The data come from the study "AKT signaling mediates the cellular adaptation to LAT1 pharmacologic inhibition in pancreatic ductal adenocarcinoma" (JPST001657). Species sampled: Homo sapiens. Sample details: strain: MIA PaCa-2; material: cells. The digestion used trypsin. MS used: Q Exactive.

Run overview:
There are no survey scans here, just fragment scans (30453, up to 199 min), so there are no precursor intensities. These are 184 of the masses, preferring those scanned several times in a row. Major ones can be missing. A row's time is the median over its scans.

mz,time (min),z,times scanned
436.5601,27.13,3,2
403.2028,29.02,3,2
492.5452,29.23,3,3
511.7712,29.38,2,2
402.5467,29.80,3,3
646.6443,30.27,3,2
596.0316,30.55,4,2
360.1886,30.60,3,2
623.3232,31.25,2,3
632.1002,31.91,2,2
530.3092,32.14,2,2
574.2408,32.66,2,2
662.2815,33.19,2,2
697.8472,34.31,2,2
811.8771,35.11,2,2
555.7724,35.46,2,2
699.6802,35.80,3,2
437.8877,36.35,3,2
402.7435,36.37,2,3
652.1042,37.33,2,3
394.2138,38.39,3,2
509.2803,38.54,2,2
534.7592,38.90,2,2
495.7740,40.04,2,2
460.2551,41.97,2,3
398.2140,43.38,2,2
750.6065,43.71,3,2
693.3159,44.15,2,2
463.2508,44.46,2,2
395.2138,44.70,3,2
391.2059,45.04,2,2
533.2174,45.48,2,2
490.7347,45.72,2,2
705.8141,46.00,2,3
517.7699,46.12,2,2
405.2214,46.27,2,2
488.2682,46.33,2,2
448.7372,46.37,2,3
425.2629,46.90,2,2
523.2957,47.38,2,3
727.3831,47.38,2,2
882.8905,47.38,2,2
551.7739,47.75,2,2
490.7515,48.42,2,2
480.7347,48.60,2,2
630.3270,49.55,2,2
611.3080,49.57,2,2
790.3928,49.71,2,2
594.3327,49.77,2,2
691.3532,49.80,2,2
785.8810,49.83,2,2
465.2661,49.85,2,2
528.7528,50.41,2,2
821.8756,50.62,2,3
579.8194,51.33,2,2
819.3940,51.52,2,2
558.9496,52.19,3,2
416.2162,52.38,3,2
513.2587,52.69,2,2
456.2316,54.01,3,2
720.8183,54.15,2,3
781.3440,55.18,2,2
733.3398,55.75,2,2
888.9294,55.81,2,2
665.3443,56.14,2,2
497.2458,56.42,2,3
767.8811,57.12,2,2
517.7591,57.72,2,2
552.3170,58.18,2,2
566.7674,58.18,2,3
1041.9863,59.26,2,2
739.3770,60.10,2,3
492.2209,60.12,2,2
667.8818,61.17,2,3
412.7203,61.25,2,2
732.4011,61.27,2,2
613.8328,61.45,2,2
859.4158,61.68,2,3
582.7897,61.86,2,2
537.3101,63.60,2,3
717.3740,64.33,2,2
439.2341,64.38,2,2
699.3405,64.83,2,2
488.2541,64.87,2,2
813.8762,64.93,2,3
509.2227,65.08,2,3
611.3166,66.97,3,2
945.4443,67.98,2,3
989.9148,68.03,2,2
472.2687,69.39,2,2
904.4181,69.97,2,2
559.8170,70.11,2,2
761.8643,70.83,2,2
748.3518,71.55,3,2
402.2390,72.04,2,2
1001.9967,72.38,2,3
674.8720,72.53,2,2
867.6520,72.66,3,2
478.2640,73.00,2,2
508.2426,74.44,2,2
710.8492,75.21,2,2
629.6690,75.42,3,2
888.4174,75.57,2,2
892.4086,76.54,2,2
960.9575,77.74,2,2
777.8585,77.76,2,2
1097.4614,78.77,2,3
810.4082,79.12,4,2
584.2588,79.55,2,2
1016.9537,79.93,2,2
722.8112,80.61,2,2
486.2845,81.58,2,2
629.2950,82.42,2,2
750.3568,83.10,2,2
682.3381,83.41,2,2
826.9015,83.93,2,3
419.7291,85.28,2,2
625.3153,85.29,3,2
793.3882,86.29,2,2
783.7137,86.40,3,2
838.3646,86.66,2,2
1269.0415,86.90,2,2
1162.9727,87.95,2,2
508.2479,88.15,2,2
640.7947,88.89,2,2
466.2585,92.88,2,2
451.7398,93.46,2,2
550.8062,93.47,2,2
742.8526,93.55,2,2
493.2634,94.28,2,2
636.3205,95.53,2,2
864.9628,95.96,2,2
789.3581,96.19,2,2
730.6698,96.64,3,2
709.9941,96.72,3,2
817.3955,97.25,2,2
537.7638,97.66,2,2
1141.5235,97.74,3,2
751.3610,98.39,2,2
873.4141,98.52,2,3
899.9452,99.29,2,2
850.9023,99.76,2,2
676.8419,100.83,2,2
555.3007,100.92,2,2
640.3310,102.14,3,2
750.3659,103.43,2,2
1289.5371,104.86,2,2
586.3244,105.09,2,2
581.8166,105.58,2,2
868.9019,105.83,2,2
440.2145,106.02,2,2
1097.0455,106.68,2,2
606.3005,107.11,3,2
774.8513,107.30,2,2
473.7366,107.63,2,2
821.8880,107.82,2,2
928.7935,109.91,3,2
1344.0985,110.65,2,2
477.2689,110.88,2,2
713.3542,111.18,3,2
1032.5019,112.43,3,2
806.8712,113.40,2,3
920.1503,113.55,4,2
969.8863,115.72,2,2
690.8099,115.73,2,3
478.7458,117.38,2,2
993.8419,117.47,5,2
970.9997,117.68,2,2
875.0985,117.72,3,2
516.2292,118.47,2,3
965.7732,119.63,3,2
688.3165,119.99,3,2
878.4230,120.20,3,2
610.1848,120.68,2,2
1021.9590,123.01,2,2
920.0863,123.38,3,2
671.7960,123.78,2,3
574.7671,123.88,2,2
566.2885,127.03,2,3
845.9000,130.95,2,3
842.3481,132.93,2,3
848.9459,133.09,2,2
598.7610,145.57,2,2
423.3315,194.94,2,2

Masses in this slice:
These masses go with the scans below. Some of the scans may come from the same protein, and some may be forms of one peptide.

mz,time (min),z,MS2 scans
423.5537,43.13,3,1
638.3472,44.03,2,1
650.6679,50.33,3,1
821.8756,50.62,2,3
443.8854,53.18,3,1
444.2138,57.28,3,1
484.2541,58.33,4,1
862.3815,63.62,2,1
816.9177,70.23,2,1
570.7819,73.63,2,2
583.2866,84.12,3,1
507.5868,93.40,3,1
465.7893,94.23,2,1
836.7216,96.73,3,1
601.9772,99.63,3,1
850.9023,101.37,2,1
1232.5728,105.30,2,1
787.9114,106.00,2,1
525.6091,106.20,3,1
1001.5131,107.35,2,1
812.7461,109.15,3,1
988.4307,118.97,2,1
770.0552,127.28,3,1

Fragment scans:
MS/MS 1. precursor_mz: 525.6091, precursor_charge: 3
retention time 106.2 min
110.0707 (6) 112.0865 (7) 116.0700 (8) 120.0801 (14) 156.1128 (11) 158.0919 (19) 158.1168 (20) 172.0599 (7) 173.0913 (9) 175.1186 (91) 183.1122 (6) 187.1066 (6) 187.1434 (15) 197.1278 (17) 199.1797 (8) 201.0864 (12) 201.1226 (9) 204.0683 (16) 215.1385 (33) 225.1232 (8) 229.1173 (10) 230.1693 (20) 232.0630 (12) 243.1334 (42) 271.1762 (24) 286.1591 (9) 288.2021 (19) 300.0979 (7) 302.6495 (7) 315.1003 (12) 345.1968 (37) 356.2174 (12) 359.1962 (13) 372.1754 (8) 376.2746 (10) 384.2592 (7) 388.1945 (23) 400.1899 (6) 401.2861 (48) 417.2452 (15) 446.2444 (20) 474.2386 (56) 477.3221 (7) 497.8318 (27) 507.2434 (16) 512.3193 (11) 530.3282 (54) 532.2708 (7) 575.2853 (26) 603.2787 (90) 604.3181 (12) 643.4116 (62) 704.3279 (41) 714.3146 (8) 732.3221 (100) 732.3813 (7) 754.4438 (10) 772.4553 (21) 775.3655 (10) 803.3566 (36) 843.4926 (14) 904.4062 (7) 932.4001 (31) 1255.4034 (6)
Best hit: [+229.1629]-DEEEAELELLR
P(correct): 99%
Protein: DNA polymerase delta subunit 4 (POLD4, Q9HCU8)
Fragment assignments: 732.3221 b4, 175.1186 y1, 603.2787 b3, 643.4116 y5, 474.2386 b2, 530.3282 y4, 401.2861 y3, 243.1334 int EL, 704.3279 a4, 345.1968 b1, 803.3566 b5, 215.1385 int EL-CO, 932.4001 b6, 575.2853 a3, 271.1762 y2-NH3, 772.4553 y6, 446.2444 a2, 230.1693 intact tag, 288.2021 y2, 158.0919 y1-NH3, 843.4926 y7, 201.0864 int EA, 356.2174 int LEL, 512.3193 y4-H2O, 754.4438 y6-H2O, 775.3655 a5, 173.0913 int EA-CO, 714.3146 b4-H2O, 225.1232 int EL-H2O, 372.1754 int ELE, 384.2592 y3-NH3, 904.4062 a6, 112.0865 R-NH3 immonium

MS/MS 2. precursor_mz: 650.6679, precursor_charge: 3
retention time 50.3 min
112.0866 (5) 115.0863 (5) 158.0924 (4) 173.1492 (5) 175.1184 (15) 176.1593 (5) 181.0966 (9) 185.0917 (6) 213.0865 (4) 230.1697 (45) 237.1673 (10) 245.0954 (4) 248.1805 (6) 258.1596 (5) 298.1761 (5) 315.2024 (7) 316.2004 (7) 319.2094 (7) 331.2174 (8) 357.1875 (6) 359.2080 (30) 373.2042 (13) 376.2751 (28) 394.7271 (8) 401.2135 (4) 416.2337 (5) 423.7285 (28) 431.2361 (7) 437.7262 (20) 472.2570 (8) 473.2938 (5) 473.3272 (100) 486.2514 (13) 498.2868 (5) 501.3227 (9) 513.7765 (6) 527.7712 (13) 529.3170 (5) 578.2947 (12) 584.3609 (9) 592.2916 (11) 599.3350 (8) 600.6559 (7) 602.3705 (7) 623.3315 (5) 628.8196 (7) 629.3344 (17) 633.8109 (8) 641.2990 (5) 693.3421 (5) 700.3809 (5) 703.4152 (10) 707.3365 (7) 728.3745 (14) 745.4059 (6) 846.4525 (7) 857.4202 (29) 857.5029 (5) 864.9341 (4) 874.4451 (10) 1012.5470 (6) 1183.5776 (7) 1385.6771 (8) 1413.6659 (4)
Best hit: [+229.1629]-ERTEEPM[+15.9949]ETEPK[+229.1629]
P(correct): 99%
Protein: Chromodomain-helicase-DNA-binding protein 4 (CHD4, Q14839)
Fragment assignments: 473.3272 y2, 230.1697 intact tag, 359.2080 b1, 857.4202 b5-NH3, 376.2751 y1, 437.7262 b5^2+, 629.3344 prec-CH4SO^3+, 728.3745 b4-NH3, 373.2042 b4^2+, 486.2514 b6^2+, 237.1673 y2^2+, 874.4451 b5, 703.4152 y4, 584.3609 y3-H2O, 599.3350 b3-NH3, 331.2174 a1, 602.3705 y3, 846.4525 a5, 1183.5776 b8-CH4SO, 1012.5470 y7-CH4SO, 745.4059 b4, 258.1596 b2^2+, 112.0866 R-NH3 immonium, 498.2868 b2-NH3, 1413.6659 b10-CH4SO, 245.0954 int PM[+15.9949]

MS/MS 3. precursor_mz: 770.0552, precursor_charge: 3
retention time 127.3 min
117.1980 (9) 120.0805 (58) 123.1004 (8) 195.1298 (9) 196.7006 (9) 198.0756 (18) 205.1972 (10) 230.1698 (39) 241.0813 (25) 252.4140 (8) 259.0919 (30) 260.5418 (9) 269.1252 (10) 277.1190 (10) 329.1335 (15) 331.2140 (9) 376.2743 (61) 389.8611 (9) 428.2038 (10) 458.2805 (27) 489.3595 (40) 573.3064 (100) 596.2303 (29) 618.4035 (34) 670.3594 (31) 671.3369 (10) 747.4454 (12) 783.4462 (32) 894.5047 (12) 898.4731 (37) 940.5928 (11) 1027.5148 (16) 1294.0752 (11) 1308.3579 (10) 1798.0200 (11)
Best hit: [+229.1629]-IDDPIDEEEEFEELK[+229.1629]
P(correct): 99%
Protein: PH-interacting protein (PHIP, Q8WWQ0)
Fragment assignments: 573.3064 b3, 376.2743 y1, 120.0805 F immonium, 489.3595 y2, 230.1698 intact tag, 898.4731 b6, 618.4035 y3, 783.4462 b5, 670.3594 b4, 259.0919 int EE, 458.2805 b2, 241.0813 int EE-H2O, 1027.5148 b7, 894.5047 y5, 747.4454 y4, 277.1190 int EF

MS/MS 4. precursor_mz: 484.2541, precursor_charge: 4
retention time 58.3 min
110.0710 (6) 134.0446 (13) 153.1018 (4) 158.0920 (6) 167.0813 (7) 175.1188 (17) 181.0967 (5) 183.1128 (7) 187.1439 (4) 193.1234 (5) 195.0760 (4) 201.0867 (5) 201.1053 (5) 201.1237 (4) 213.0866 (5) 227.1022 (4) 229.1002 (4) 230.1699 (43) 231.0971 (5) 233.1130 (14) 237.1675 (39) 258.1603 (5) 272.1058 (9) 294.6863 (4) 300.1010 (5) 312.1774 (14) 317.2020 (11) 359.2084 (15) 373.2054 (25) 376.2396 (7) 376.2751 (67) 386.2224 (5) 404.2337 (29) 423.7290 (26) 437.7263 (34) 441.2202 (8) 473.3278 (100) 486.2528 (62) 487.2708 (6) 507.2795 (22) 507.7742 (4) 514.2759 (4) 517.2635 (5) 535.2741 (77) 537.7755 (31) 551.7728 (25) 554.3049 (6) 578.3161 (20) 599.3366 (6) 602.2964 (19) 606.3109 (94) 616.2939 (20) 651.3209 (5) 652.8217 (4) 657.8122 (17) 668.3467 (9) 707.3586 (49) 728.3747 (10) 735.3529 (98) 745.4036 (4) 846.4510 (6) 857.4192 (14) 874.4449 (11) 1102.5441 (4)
Against scan 2, this peptide measures about 15.99 Da lighter. Shared peaks include that scan's b4, b4^2+, b5, b5^2+, b6^2+, y1, y2 and y2^2+.
Best hit: [+229.1629]-ERTEEPMETEPK[+229.1629]
P(correct): 99%
Protein: Chromodomain-helicase-DNA-binding protein 4 (CHD4, Q14839)
Fragment assignments: 473.3278 y2, 376.2751 y1, 486.2528 b6^2+, 230.1699 intact tag, 237.1675 y2^2+, 437.7263 b5^2+, 373.2054 b4^2+, 551.7728 b7^2+, 616.2939 b8^2+, 657.8122 b9-H2O^2+, 359.2084 b1, 857.4192 b5-NH3, 874.4449 b5, 728.3747 b4-NH3, 846.4510 a5, 599.3366 b3-NH3, 258.1603 b2^2+, 745.4036 b4, 1102.5441 b7

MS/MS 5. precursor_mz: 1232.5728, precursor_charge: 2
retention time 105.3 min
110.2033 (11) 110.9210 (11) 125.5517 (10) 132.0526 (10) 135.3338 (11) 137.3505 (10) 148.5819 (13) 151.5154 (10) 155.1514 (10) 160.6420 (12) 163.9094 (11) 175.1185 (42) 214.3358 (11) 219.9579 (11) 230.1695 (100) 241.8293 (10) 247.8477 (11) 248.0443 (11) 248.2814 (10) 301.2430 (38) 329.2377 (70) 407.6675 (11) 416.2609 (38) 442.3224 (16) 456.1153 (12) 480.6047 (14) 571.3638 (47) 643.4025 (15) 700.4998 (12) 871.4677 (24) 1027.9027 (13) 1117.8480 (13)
Best hit: [+229.1629]-VLEANDGSGMLDEDEEDLQR
P(correct): 90%
Protein: Ataxin-3 (ATXN3, P54252)
Fragment assignments: 230.1695 intact tag, 329.2377 b1, 571.3638 b3, 175.1185 y1, 301.2430 a1, 416.2609 y3, 871.4677 b6, 442.3224 b2

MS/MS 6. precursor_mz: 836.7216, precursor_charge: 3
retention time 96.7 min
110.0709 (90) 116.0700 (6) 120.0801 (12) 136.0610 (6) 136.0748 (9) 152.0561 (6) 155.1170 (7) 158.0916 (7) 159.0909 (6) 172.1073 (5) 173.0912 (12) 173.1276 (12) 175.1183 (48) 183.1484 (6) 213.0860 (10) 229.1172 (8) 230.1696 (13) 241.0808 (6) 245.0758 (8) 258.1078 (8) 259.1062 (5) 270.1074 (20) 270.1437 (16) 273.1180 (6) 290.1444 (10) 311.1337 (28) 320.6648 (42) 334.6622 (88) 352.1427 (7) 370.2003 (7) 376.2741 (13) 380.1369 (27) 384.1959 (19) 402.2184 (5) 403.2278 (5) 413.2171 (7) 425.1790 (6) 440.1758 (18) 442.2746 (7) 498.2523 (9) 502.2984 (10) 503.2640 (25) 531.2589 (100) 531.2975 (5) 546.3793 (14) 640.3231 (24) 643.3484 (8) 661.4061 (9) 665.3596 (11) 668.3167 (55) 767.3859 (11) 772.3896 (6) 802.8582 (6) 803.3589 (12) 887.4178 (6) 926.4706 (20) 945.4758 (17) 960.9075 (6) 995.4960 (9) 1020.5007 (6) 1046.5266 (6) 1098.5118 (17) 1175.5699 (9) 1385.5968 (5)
Best hit: [+229.1629]-DGEHVIDQGDDGDNFYVIDR
P(correct): 99%
Protein: cAMP-dependent protein kinase type II-beta regulatory subunit (PRKAR2B, P31323)
Fragment assignments: 531.2589 b3, 110.0709 H immonium, 334.6622 b4^2+, 668.3167 b4, 175.1183 y1, 503.2640 a3, 640.3231 a4, 926.4706 y7, 384.1959 b5^2+, 1098.5118 y9, 230.1696 intact tag, 120.0801 F immonium, 665.3596 y5, 767.3859 b5, 502.2984 y4, 290.1444 y2, 136.0748 Y immonium, 498.2523 b7^2+, 995.4960 b7, 229.1172 int ID, 158.0916 y1-NH3, 273.1180 y2-NH3, 425.1790 int NFY, 402.2184 b2, 403.2278 y3, 1385.5968 y12

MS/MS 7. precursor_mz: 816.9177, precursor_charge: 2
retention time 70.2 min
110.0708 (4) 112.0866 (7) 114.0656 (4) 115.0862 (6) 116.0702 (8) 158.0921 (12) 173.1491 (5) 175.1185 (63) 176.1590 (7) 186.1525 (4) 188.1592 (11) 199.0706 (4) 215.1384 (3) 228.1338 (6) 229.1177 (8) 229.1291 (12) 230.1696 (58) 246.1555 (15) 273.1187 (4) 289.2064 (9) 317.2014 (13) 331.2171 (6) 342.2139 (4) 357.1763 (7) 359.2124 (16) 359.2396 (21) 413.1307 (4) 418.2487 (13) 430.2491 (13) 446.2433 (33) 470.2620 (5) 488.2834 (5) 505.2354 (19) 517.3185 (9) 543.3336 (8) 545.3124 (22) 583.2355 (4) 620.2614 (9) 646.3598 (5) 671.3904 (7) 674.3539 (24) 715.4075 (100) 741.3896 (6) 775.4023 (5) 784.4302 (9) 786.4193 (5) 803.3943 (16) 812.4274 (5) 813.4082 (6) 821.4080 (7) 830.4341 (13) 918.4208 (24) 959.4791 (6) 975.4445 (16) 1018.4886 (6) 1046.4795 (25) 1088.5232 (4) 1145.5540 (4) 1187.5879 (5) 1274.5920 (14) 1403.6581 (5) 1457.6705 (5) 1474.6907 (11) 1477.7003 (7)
Best hit: [+229.1629]-SEVEEN[+0.9840]GAVEIAR
P(correct): 99%
Protein: cAMP-dependent protein kinase type II-beta regulatory subunit (PRKAR2B, P31323)
Fragment assignments: 715.4075 y7, 175.1185 y1, 230.1696 intact tag, 446.2433 b2, 1046.4795 b8, 918.4208 b6, 674.3539 b4, 545.3124 b3, 359.2396 y3, 803.3943 b5, 975.4445 b7, 246.1555 y2, 1274.5920 b10, 830.4341 y8, 317.2014 b1, 418.2487 a2, 229.1291 y2-NH3, 158.0921 y1-NH3, 517.3185 a3, 289.2064 a1, 229.1177 int EV, 112.0866 R-NH3 immonium, 357.1763 int GAVE, 1018.4886 a8, 228.1338 int GAV, 813.4082 y8-NH3, 959.4791 y9, 812.4274 y8-H2O, 1187.5879 y11, 775.4023 a5, 488.2834 y4, 646.3598 a4, 1088.5232 y10, 1145.5540 b9, 342.2139 y3-NH3

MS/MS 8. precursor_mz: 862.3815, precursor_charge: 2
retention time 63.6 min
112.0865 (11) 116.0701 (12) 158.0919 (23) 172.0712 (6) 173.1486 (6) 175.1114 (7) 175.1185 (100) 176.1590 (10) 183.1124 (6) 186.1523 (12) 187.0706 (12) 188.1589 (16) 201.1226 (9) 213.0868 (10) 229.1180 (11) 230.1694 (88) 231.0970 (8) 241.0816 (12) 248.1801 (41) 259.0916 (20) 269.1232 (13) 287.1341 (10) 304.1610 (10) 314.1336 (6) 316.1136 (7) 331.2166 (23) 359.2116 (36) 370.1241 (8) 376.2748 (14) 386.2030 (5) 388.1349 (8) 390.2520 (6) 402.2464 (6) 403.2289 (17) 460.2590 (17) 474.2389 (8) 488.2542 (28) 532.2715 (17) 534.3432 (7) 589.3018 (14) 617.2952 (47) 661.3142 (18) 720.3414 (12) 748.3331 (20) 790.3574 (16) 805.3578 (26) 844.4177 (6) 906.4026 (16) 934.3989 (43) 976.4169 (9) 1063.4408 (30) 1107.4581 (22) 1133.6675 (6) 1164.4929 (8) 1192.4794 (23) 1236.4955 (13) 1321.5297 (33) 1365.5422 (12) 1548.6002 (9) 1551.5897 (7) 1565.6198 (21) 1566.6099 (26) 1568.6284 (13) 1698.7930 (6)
Best hit: [+229.1629]-EEEMGEEEEVER
P(correct): 99%
Protein: Chromodomain-helicase-DNA-binding protein 4 (CHD4, Q14839)
Fragment assignments: 175.1185 y1, 230.1694 intact tag, 617.2952 b3, 934.3989 b6, 359.2116 b1, 1321.5297 b9, 1063.4408 b7, 488.2542 b2, 805.3578 b5, 1192.4794 b8, 331.2166 a1, 158.0919 y1-NH3, 1107.4581 y9, 748.3331 b4, 259.0916 int EE, 661.3142 y5, 532.2715 y4, 460.2590 a2, 403.2289 y3, 906.4026 a6, 790.3574 y6, 589.3018 a3, 1236.4955 y10, 187.0706 int GE, 1365.5422 y11, 241.0816 int EE-H2O, 720.3414 a4, 112.0865 R-NH3 immonium, 229.1180 int EV, 304.1610 y2, 287.1341 y2-NH3, 201.1226 int EV-CO, 976.4169 y8, 388.1349 int EEE, 370.1241 int EEE-H2O, 231.0970 int EE-CO, 1164.4929 a8, 316.1136 int GEE, 386.2030 y3-NH3

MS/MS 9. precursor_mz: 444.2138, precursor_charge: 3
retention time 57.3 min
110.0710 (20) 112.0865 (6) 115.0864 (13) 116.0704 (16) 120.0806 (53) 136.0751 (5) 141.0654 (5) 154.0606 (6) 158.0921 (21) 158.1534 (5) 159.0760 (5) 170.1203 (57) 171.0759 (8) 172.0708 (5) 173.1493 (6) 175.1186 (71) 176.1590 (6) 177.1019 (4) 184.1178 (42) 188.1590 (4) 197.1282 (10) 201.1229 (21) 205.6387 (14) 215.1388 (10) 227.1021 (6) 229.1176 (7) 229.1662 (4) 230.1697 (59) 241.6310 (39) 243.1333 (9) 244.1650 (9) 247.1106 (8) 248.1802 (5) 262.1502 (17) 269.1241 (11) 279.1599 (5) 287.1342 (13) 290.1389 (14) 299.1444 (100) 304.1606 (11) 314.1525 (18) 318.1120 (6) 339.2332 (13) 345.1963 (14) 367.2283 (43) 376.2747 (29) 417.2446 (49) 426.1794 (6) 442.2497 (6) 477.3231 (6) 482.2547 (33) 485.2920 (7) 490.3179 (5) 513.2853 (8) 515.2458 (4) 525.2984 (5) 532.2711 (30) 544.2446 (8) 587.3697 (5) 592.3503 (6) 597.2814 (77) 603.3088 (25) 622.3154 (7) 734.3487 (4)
Best hit: [+229.1629]-HN[+0.9840]DMADLER
P(correct): 99%
Protein: Serine palmitoyltransferase 1 (SPTLC1, O15269)
Fragment assignments: 299.1444 b3^2+, 597.2814 b3, 175.1186 y1, 230.1697 intact tag, 417.2446 y3, 367.2283 b1, 184.1178 b1^2+, 241.6310 b2^2+, 482.2547 b2, 532.2711 y4, 603.3088 y5, 201.1229 int DL-CO, 158.0921 y1-NH3, 110.0710 H immonium, 290.1389 b3-H2O^2+, 339.2332 a1, 287.1342 y2-NH3, 304.1606 y2, 215.1388 int LE-CO, 243.1333 int LE, 229.1176 int DL, 112.0865 R-NH3 immonium, 318.1120 int DMA, 734.3487 y6, 515.2458 y4-NH3

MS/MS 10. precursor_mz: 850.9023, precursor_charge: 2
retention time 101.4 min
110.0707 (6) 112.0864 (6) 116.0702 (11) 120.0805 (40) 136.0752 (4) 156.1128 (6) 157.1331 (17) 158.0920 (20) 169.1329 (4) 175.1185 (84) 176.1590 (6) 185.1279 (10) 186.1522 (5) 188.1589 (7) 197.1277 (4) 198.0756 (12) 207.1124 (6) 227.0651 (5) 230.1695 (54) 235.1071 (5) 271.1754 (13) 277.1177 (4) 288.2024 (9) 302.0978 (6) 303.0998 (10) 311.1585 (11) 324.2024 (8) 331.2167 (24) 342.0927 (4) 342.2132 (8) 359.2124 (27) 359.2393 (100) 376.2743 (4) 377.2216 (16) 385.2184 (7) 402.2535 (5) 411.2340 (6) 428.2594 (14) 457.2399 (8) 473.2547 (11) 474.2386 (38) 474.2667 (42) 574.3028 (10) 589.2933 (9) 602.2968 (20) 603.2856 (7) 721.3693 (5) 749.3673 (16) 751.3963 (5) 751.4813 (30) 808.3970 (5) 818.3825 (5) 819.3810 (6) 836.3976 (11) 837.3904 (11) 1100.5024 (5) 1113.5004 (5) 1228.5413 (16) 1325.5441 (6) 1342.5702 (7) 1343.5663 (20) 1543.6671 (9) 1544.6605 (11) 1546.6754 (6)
Best hit: [+229.1629]-ENEFSFEDN[+0.9840]AIR
P(correct): 99%
Protein: Chromodomain-helicase-DNA-binding protein 4 (CHD4, Q14839) (or a close relative)
Fragment assignments: 359.2393 y3, 175.1185 y1, 230.1695 intact tag, 474.2667 y4, 120.0805 F immonium, 359.2124 b1, 331.2167 a1, 602.2968 b3, 158.0920 y1-NH3, 157.1331 int AI-CO, 749.3673 b4, 1228.5413 y10, 271.1754 y2-NH3, 473.2547 b2, 836.3976 b5, 185.1279 int AI, 574.3028 a3, 288.2024 y2, 589.2933 y5, 457.2399 y4-NH3, 342.2132 y3-NH3, 1342.5702 b9, 1325.5441 b9-NH3, 112.0864 R-NH3 immonium, 207.1124 int FS-CO, 302.0978 int DN[+0.9840]A, 818.3825 b5-H2O, 721.3693 a4, 235.1071 int FS, 808.3970 a5, 277.1177 int EF

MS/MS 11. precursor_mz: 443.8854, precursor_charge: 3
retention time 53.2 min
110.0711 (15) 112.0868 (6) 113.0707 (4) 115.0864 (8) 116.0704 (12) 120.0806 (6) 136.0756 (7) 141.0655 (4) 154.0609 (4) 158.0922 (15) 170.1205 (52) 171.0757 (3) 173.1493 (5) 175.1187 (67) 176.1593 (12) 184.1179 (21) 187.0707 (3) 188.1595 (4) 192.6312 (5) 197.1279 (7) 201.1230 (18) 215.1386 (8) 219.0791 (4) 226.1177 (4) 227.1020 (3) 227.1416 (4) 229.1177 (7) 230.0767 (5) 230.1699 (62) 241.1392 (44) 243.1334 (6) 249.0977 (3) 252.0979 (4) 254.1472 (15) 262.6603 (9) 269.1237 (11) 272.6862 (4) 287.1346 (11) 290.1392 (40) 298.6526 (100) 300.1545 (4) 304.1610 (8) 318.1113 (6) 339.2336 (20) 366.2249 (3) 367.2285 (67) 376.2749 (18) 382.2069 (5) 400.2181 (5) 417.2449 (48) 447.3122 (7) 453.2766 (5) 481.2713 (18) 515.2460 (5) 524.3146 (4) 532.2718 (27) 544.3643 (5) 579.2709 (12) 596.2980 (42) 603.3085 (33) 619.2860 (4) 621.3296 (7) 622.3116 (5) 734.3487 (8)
Relative to scan 9, the neutral mass is about 0.99 Da lighter. Recurring here: scan 9's b1, b1^2+, y1, y2, y3, y4, y5 and y6. Shifted by that mass, divided by the ion's charge: that scan's b2 to 481.2713, b2^2+ to 241.1392, b3 to 596.2980, b3^2+ to 298.6526.
Best hit: [+229.1629]-HNDMADLER
P(correct): 99%
Protein: Serine palmitoyltransferase 1 (SPTLC1, O15269)
Fragment assignments: 298.6526 b3^2+, 175.1187 y1, 367.2285 b1, 230.1699 intact tag, 417.2449 y3, 241.1392 b2^2+, 596.2980 b3, 290.1392 b3-NH3^2+, 603.3085 y5, 532.2718 y4, 184.1179 b1^2+, 339.2336 a1, 481.2713 b2, 201.1230 int DL-CO, 158.0922 y1-NH3, 110.0711 H immonium, 579.2709 b3-NH3, 287.1346 y2-NH3, 734.3487 y6, 304.1610 y2, 215.1386 int LE-CO, 229.1177 int DL, 243.1334 int LE, 112.0868 R-NH3 immonium, 318.1113 int DMA, 400.2181 y3-NH3, 230.0767 int ND, 515.2460 y4-NH3, 453.2766 a2, 300.1545 int ADL, 187.0707 int AD

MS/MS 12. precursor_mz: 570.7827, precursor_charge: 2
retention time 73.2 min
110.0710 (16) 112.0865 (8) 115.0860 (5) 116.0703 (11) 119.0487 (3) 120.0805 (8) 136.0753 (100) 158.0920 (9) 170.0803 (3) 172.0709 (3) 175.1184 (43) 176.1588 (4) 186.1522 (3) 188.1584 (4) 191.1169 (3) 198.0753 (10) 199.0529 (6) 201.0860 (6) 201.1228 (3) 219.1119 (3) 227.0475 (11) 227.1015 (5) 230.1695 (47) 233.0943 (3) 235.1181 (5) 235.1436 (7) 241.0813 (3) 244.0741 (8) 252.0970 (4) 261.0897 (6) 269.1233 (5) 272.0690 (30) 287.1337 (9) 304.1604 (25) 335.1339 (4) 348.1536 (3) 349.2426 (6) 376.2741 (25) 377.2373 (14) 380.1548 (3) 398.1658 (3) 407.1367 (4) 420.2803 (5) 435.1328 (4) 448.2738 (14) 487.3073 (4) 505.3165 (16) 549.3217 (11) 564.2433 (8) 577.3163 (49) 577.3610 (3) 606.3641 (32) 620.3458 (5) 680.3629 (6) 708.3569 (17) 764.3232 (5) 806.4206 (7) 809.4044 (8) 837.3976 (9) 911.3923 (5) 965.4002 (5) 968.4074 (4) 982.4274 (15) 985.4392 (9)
Best hit: [+229.1629]-FAEMEER
P(correct): 99%
Protein: Chromodomain-helicase-DNA-binding protein 4 (CHD4, Q14839)
Fragment assignments: 577.3163 b3, 230.1695 intact tag, 175.1184 y1, 304.1604 y2, 708.3569 b4, 448.2738 b2, 377.2373 b1, 549.3217 a3, 158.0920 y1-NH3, 837.3976 b5, 287.1337 y2-NH3, 564.2433 y4, 120.0805 F immonium, 809.4044 a5, 112.0865 R-NH3 immonium, 349.2426 a1, 680.3629 a4, 764.3232 y6, 420.2803 a2

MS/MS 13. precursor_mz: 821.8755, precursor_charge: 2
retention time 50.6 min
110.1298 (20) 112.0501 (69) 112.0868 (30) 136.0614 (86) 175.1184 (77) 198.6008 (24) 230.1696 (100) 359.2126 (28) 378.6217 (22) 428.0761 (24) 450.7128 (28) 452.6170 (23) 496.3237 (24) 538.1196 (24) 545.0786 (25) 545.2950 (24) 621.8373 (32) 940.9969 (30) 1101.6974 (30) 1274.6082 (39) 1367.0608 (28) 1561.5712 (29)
Best hit: no confident match

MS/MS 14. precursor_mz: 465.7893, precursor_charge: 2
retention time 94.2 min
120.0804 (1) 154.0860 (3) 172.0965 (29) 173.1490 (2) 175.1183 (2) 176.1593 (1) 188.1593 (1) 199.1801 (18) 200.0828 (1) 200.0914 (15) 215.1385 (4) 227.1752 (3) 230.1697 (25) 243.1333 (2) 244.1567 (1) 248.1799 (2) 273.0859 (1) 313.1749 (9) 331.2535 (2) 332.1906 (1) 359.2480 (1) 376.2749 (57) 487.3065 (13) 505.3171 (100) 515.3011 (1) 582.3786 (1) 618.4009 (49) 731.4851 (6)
Best hit: unidentified

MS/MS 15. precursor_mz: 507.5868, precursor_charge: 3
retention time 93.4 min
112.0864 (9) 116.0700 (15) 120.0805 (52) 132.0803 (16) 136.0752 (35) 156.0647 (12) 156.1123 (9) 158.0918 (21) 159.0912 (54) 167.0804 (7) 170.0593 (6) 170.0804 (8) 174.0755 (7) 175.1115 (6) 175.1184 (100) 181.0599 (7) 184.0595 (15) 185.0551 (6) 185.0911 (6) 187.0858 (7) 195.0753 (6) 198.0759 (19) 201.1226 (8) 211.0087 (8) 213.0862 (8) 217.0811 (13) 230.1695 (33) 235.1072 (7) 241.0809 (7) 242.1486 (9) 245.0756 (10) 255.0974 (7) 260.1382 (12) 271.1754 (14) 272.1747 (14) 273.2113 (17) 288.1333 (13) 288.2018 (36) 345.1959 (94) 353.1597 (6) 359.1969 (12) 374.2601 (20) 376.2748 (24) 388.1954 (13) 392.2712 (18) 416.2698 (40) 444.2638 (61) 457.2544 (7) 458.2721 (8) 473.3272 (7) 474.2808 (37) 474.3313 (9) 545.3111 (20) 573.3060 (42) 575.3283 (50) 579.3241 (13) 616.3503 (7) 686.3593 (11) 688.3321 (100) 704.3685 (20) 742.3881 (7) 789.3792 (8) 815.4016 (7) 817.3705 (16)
Best hit: [+229.1629]-DVEDEETWIR
P(correct): 99%
Protein: Spectrin alpha chain, non-erythrocytic 1 (SPTAN1, Q13813)
Fragment assignments: 175.1184 y1, 688.3321 b4, 345.1959 b1, 444.2638 b2, 159.0912 W immonium, 575.3283 y4, 573.3060 b3, 416.2698 a2, 474.2808 y3, 288.2018 y2, 230.1695 intact tag, 158.0918 y1-NH3, 545.3111 a3, 704.3685 y5, 817.3705 b5, 271.1754 y2-NH3, 288.1333 int TW, 217.0811 int ED-CO, 260.1382 int TW-CO, 686.3593 y5-H2O, 245.0756 int ED, 112.0864 R-NH3 immonium, 789.3792 a5, 457.2544 y3-NH3, 815.4016 y6-H2O

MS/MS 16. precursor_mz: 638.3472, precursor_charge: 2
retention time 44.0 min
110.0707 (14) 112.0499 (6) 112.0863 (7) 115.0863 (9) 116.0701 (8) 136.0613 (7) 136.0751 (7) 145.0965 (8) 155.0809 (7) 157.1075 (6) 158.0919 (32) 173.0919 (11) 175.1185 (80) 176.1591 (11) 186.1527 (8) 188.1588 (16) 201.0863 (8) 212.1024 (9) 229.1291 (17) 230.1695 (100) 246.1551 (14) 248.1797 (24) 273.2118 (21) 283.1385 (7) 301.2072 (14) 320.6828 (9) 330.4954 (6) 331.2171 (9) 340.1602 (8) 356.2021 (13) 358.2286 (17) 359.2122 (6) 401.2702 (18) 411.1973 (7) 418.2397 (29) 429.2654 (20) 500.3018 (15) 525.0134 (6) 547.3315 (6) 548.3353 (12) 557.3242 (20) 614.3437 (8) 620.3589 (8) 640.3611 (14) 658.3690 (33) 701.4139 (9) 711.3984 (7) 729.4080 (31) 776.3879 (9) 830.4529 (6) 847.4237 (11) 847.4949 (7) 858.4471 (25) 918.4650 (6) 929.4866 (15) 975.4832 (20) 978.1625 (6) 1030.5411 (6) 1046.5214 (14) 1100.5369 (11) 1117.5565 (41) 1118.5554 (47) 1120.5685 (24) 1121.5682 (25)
Best hit: [+229.1629]-AGAAGTAEATAR
P(correct): 99%
Protein: Basal cell adhesion molecule (BCAM, P50895)
Fragment assignments: 230.1695 intact tag, 175.1185 y1, 658.3690 b6, 158.0919 y1-NH3, 729.4080 b7, 418.2397 y4, 858.4471 b8, 273.2118 a1, 429.2654 b3, 975.4832 y11, 557.3242 b5, 401.2702 a3, 358.2286 b2, 229.1291 y2-NH3, 500.3018 b4, 929.4866 b9, 301.2072 b1, 640.3611 b6-H2O, 246.1551 y2, 847.4237 y9, 173.0919 int TA, 776.3879 y8, 701.4139 a7, 201.0863 int AE, 145.0965 int TA-CO, 155.0809 int TA-H2O, 711.3984 b7-H2O, 112.0863 R-NH3 immonium, 918.4650 y10, 830.4529 a8, 1030.5411 b10, 157.1075 y1-H2O

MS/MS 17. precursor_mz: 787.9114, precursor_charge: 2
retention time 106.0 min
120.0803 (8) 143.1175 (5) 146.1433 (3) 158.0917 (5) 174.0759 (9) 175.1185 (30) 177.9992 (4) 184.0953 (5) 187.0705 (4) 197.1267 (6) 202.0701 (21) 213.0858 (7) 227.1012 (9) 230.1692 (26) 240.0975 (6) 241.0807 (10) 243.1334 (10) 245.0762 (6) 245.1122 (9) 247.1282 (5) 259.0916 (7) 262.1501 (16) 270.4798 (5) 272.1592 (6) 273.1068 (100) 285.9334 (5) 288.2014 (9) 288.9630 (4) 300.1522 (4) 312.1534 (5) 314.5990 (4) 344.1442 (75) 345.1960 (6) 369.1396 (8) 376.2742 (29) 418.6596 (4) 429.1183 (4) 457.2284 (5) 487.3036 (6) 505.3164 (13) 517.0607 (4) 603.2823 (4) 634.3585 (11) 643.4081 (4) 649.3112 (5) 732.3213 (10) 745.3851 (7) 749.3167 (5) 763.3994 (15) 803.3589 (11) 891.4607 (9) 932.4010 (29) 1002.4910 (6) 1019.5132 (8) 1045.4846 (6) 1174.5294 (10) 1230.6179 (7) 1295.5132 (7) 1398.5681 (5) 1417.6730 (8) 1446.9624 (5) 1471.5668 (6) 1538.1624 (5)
The same neutral mass as scan 1, at another charge and at about the same time. Shared peaks include scan 1's b1, b3, b4, b5, b6, y1, y2 and y5.
Best hit: [+229.1629]-DEEEAELELLR
P(correct): 99%
Protein: DNA polymerase delta subunit 4 (POLD4, Q9HCU8)
Fragment assignments: 175.1185 y1, 932.4010 b6, 230.1692 intact tag, 803.3589 b5, 732.3213 b4, 1174.5294 b8, 288.2014 y2, 1230.6179 y10, 345.1960 b1, 1045.4846 b7, 158.0917 y1-NH3, 603.2823 b3, 643.4081 y5

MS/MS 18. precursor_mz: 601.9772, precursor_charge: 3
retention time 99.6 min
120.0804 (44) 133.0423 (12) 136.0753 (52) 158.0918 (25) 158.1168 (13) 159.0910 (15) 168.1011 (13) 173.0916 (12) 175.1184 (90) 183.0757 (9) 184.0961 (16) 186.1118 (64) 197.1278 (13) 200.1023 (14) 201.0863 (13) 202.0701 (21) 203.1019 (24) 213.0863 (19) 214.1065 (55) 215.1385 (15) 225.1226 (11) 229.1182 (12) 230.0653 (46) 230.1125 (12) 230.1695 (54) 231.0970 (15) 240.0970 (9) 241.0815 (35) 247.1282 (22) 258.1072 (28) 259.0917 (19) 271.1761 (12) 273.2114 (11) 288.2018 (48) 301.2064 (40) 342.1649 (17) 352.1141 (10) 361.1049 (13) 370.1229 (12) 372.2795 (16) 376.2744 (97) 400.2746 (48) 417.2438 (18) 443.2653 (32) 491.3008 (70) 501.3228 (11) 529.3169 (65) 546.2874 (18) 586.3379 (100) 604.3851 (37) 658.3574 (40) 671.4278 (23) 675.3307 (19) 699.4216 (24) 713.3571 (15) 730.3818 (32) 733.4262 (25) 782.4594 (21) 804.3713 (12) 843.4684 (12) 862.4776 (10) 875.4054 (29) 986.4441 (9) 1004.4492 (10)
Best hit: [+229.1629]-AVEGLTEAEEEELR
P(correct): 99%
Protein: Tumor protein D54 (TPD52L2, O43399)
Fragment assignments: 586.3379 b4, 175.1184 y1, 529.3169 b3, 230.1695 intact tag, 288.2018 y2, 400.2746 b2, 301.2064 b1, 875.4054 y7, 158.0918 y1-NH3, 699.4216 b5, 671.4278 a5, 782.4594 b6-H2O, 675.3307 y5, 546.2874 y4, 417.2438 y3, 372.2795 a2, 271.1761 y2-NH3, 804.3713 y6, 273.2114 a1, 501.3228 a3, 1004.4492 y8, 986.4441 y8-H2O

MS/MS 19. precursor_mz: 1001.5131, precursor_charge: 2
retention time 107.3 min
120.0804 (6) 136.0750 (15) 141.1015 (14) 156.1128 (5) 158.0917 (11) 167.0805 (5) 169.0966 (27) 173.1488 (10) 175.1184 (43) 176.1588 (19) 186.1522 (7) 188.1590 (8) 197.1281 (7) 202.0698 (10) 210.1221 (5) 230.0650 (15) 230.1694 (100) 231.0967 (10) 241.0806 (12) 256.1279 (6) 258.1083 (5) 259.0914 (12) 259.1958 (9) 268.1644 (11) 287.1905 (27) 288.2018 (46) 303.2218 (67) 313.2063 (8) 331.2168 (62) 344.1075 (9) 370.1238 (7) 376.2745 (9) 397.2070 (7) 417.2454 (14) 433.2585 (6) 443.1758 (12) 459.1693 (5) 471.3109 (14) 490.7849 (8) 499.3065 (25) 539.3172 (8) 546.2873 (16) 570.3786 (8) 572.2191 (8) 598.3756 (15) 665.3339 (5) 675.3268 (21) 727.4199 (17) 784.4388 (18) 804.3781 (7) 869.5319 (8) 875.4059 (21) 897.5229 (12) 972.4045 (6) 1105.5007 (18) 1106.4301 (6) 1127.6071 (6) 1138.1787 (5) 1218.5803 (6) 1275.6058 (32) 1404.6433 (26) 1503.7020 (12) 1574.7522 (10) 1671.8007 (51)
Against scan 18, this peptide measures about 198.10 Da heavier. Shared peaks include scan 18's y1, y2, y3, y4, y5, y6 and y7. Shifted by that mass: that scan's b1 to 499.3065 (b3 here), b2 to 598.3756 (b4 here), b3 to 727.4199 (b5 here), b4 to 784.4388 (b6 here), b5 to 897.5229 (b7 here).
Best hit: [+229.1629]-TPAVEGLTEAEEEELR
P(correct): 99%
Protein: Tumor protein D54 (TPD52L2, O43399)
Fragment assignments: 230.1694 intact tag, 303.2218 a1, 331.2168 b1, 1671.8007 y15, 288.2018 y2, 175.1184 y1, 1275.6058 y11, 169.0966 int PA, 1404.6433 y12, 499.3065 b3, 875.4059 y7, 675.3268 y5, 1105.5007 y9, 784.4388 b6, 727.4199 b5, 546.2873 y4, 598.3756 b4, 141.1015 int PA-CO, 417.2454 y3, 471.3109 a3, 259.0914 int EE, 241.0806 int EE-H2O, 1503.7020 y13, 897.5229 b7, 158.0917 y1-NH3, 268.1644 int PAV, 1574.7522 y14, 231.0967 int TE, 869.5319 a7, 570.3786 a4, 397.2070 int PAVE, 804.3781 y6, 1218.5803 y10, 1127.6071 b9, 459.1693 int EAEE

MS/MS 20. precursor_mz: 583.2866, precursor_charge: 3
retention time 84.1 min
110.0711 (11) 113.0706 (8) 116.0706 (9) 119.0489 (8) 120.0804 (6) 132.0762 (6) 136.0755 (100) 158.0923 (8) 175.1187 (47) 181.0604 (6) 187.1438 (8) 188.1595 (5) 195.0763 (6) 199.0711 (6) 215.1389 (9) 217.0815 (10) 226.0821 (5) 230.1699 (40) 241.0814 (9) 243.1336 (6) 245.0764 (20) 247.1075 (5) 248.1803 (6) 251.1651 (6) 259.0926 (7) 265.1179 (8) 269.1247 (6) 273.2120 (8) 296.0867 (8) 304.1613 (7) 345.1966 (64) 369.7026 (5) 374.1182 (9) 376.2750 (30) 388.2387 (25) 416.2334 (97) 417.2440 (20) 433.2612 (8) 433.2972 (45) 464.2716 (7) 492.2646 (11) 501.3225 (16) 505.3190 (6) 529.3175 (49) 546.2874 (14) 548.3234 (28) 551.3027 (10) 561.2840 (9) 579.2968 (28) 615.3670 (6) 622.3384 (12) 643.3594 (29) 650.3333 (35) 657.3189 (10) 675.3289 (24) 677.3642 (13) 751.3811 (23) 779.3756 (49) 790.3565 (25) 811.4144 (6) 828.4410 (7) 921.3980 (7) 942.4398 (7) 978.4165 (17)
Best hit: [+229.1629]-DFSAEYEEDGK[+229.1629]
P(correct): 99%
Protein: Apolipoprotein B-100 (APOB, P04114)
Fragment assignments: 136.0755 Y immonium, 345.1966 b1, 779.3756 b5, 433.2972 y2, 230.1699 intact tag, 650.3333 b4, 376.2750 y1, 579.2968 b3, 548.3234 y3, 751.3811 a5, 677.3642 y4, 622.3384 a4, 492.2646 b2, 551.3027 a3, 561.2840 b3-H2O, 374.1182 int EED, 464.2716 a2, 942.4398 b6, 120.0804 F immonium

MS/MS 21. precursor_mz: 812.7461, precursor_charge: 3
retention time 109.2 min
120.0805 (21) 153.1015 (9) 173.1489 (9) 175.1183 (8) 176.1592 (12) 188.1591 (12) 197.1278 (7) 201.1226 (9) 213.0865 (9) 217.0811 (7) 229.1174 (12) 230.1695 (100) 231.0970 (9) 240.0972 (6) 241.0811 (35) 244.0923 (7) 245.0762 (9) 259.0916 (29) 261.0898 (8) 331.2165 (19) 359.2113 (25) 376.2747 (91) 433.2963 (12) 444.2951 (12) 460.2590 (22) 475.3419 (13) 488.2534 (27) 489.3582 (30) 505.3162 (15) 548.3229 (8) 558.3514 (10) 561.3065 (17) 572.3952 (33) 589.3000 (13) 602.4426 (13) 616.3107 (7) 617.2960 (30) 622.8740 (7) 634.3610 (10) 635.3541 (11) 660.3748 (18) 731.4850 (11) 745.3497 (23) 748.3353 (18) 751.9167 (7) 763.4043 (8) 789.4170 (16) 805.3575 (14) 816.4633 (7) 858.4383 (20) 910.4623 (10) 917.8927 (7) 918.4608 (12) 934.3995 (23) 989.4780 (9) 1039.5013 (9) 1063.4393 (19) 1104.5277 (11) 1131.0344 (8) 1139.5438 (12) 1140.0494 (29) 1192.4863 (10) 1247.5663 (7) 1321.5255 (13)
Relative to scan 8, this peptide measures about 712.47 Da heavier. Shared peaks include that scan's b2, b3, b4, b5, b6, b7, b8 and b9.
Best hit: [+229.1629]-EEEMGEEEEVEREIIK[+229.1629]
P(correct): 99%
Protein: Chromodomain-helicase-DNA-binding protein 4 (CHD4, Q14839)
Fragment assignments: 230.1695 intact tag, 376.2747 y1, 241.0811 int EE-H2O, 489.3582 y2, 617.2960 b3, 259.0916 int EE, 488.2534 b2, 359.2113 b1, 934.3995 b6, 460.2590 a2, 331.2165 a1, 1063.4393 b7, 748.3353 b4, 805.3575 b5, 1321.5255 b9, 602.4426 y3, 589.3000 a3, 444.2951 y5^2+, 229.1174 int EV, 731.4850 y4, 558.3514 y7^2+, 1192.4863 b8, 910.4623 y13^2+, 1039.5013 y15^2+, 201.1226 int EV-CO, 231.0970 int EE-CO, 261.0898 int EM, 917.8927 b13^2+, 622.8740 y8^2+, 751.9167 y10^2+

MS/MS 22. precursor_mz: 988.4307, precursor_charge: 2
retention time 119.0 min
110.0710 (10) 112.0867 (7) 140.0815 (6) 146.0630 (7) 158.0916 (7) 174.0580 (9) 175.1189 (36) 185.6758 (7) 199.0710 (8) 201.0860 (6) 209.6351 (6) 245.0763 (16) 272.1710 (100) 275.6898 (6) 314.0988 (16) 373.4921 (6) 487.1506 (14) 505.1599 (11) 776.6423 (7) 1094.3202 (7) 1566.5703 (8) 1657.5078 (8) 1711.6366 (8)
Best hit: [+42.0106]-MEDSEALGFEHMGLDPR
P(correct): 70%
Competing matches: another sequence or form 30%
Protein: Probable ATP-dependent RNA helicase DDX56 (DDX56, Q9NY93), if the peptide is right
Fragment assignments: 272.1710 y2, 175.1189 y1, 245.0763 int ED, 487.1506 b4-H2O, 505.1599 b4, 110.0710 H immonium, 174.0580 b1, 158.0916 y1-NH3, 112.0867 R-NH3 immonium, 146.0630 a1, 201.0860 int EA

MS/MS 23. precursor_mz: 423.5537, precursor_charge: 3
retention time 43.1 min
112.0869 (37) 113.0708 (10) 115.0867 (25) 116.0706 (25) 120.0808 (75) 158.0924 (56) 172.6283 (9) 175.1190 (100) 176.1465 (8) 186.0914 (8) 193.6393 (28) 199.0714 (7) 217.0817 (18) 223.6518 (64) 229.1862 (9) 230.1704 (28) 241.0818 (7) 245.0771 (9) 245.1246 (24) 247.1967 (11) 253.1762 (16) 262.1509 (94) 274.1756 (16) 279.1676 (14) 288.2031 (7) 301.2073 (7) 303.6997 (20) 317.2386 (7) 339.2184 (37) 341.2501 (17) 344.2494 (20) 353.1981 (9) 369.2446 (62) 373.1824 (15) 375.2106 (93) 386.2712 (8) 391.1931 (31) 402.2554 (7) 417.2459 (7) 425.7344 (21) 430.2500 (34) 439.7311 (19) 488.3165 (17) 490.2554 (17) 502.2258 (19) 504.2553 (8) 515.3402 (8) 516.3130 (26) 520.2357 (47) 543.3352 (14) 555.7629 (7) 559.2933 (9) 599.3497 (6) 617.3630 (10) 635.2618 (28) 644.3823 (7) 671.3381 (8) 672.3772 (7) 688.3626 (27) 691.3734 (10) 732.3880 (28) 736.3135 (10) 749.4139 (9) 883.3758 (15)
Best hit: [+229.1629]-RFTDEESR
P(correct): 99%
Protein: Bcl-2-associated transcription factor 1 (BCLAF1, Q9NYF8)
Fragment assignments: 175.1190 y1, 262.1509 y2, 375.2106 b4^2+, 120.0808 F immonium, 158.0924 y1-NH3, 520.2357 y4, 112.0869 R-NH3 immonium, 391.1931 y3, 635.2618 y5, 732.3880 b4-NH3, 230.1704 intact tag, 193.6393 b1^2+, 516.3130 b2-NH3, 245.1246 y2-NH3, 502.2258 y4-H2O, 439.7311 b5^2+, 217.0817 int TD, 373.1824 y3-H2O, 883.3758 y7, 736.3135 y6, 617.3630 b3-NH3, 245.0771 int DE, 749.4139 b4, 386.2712 b1, 504.2553 b6^2+, 199.0714 int TD-H2O

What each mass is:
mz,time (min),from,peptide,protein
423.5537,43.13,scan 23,[+229.1629]-RFTDEESR,BCLAF1
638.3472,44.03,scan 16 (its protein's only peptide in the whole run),[+229.1629]-AGAAGTAEATAR,BCAM (rests on one peptide)
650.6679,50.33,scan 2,[+229.1629]-ERTEEPM[+15.9949]ETEPK[+229.1629],CHD4
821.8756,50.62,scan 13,no label,-
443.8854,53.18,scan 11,[+229.1629]-HNDMADLER,SPTLC1
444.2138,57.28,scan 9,[+229.1629]-HN[+0.9840]DMADLER,SPTLC1
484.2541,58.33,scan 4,[+229.1629]-ERTEEPMETEPK[+229.1629],CHD4
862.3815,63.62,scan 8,[+229.1629]-EEEMGEEEEVER,CHD4
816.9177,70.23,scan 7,[+229.1629]-SEVEEN[+0.9840]GAVEIAR,PRKAR2B
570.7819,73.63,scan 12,[+229.1629]-FAEMEER,CHD4
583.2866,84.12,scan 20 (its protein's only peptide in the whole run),[+229.1629]-DFSAEYEEDGK[+229.1629],APOB (rests on one peptide)
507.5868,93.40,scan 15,[+229.1629]-DVEDEETWIR,SPTAN1
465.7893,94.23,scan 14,no label,-
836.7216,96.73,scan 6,[+229.1629]-DGEHVIDQGDDGDNFYVIDR,PRKAR2B
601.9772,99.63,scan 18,[+229.1629]-AVEGLTEAEEEELR,TPD52L2
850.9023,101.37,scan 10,[+229.1629]-ENEFSFEDN[+0.9840]AIR,CHD4 (or a close relative)
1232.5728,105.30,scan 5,[+229.1629]-VLEANDGSGMLDEDEEDLQR,ATXN3
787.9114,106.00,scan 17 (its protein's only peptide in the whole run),[+229.1629]-DEEEAELELLR,POLD4 (rests on one peptide)
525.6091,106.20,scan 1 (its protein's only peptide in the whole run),[+229.1629]-DEEEAELELLR,POLD4 (rests on one peptide)
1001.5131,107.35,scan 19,[+229.1629]-TPAVEGLTEAEEEELR,TPD52L2
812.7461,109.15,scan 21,[+229.1629]-EEEMGEEEEVEREIIK[+229.1629],CHD4
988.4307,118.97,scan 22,[+42.0106]-MEDSEALGFEHMGLDPR (uncertain),"DDX56, if the peptide is right"
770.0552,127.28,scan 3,[+229.1629]-IDDPIDEEEEFEELK[+229.1629],PHIP

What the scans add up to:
- Scans 2, 4, 8, 10, 12 and 21: 5 peptides of Chromodomain-helicase-DNA-binding protein 4 (CHD4, Q14839). These scans cover residues 605-611, 818-829, 1289-1304 and 1625-1636 of its 1912 residues. 1 of the peptides could also come from a close relative.
- Scans 6 and 7: 2 peptides of cAMP-dependent protein kinase type II-beta regulatory subunit (PRKAR2B, P31323). These scans cover residues 177-196 and 331-343 of its 418 residues.
- Scans 18 and 19: 2 peptides of Tumor protein D54 (TPD52L2, O43399). These scans cover residues 35-50 of its 206 residues.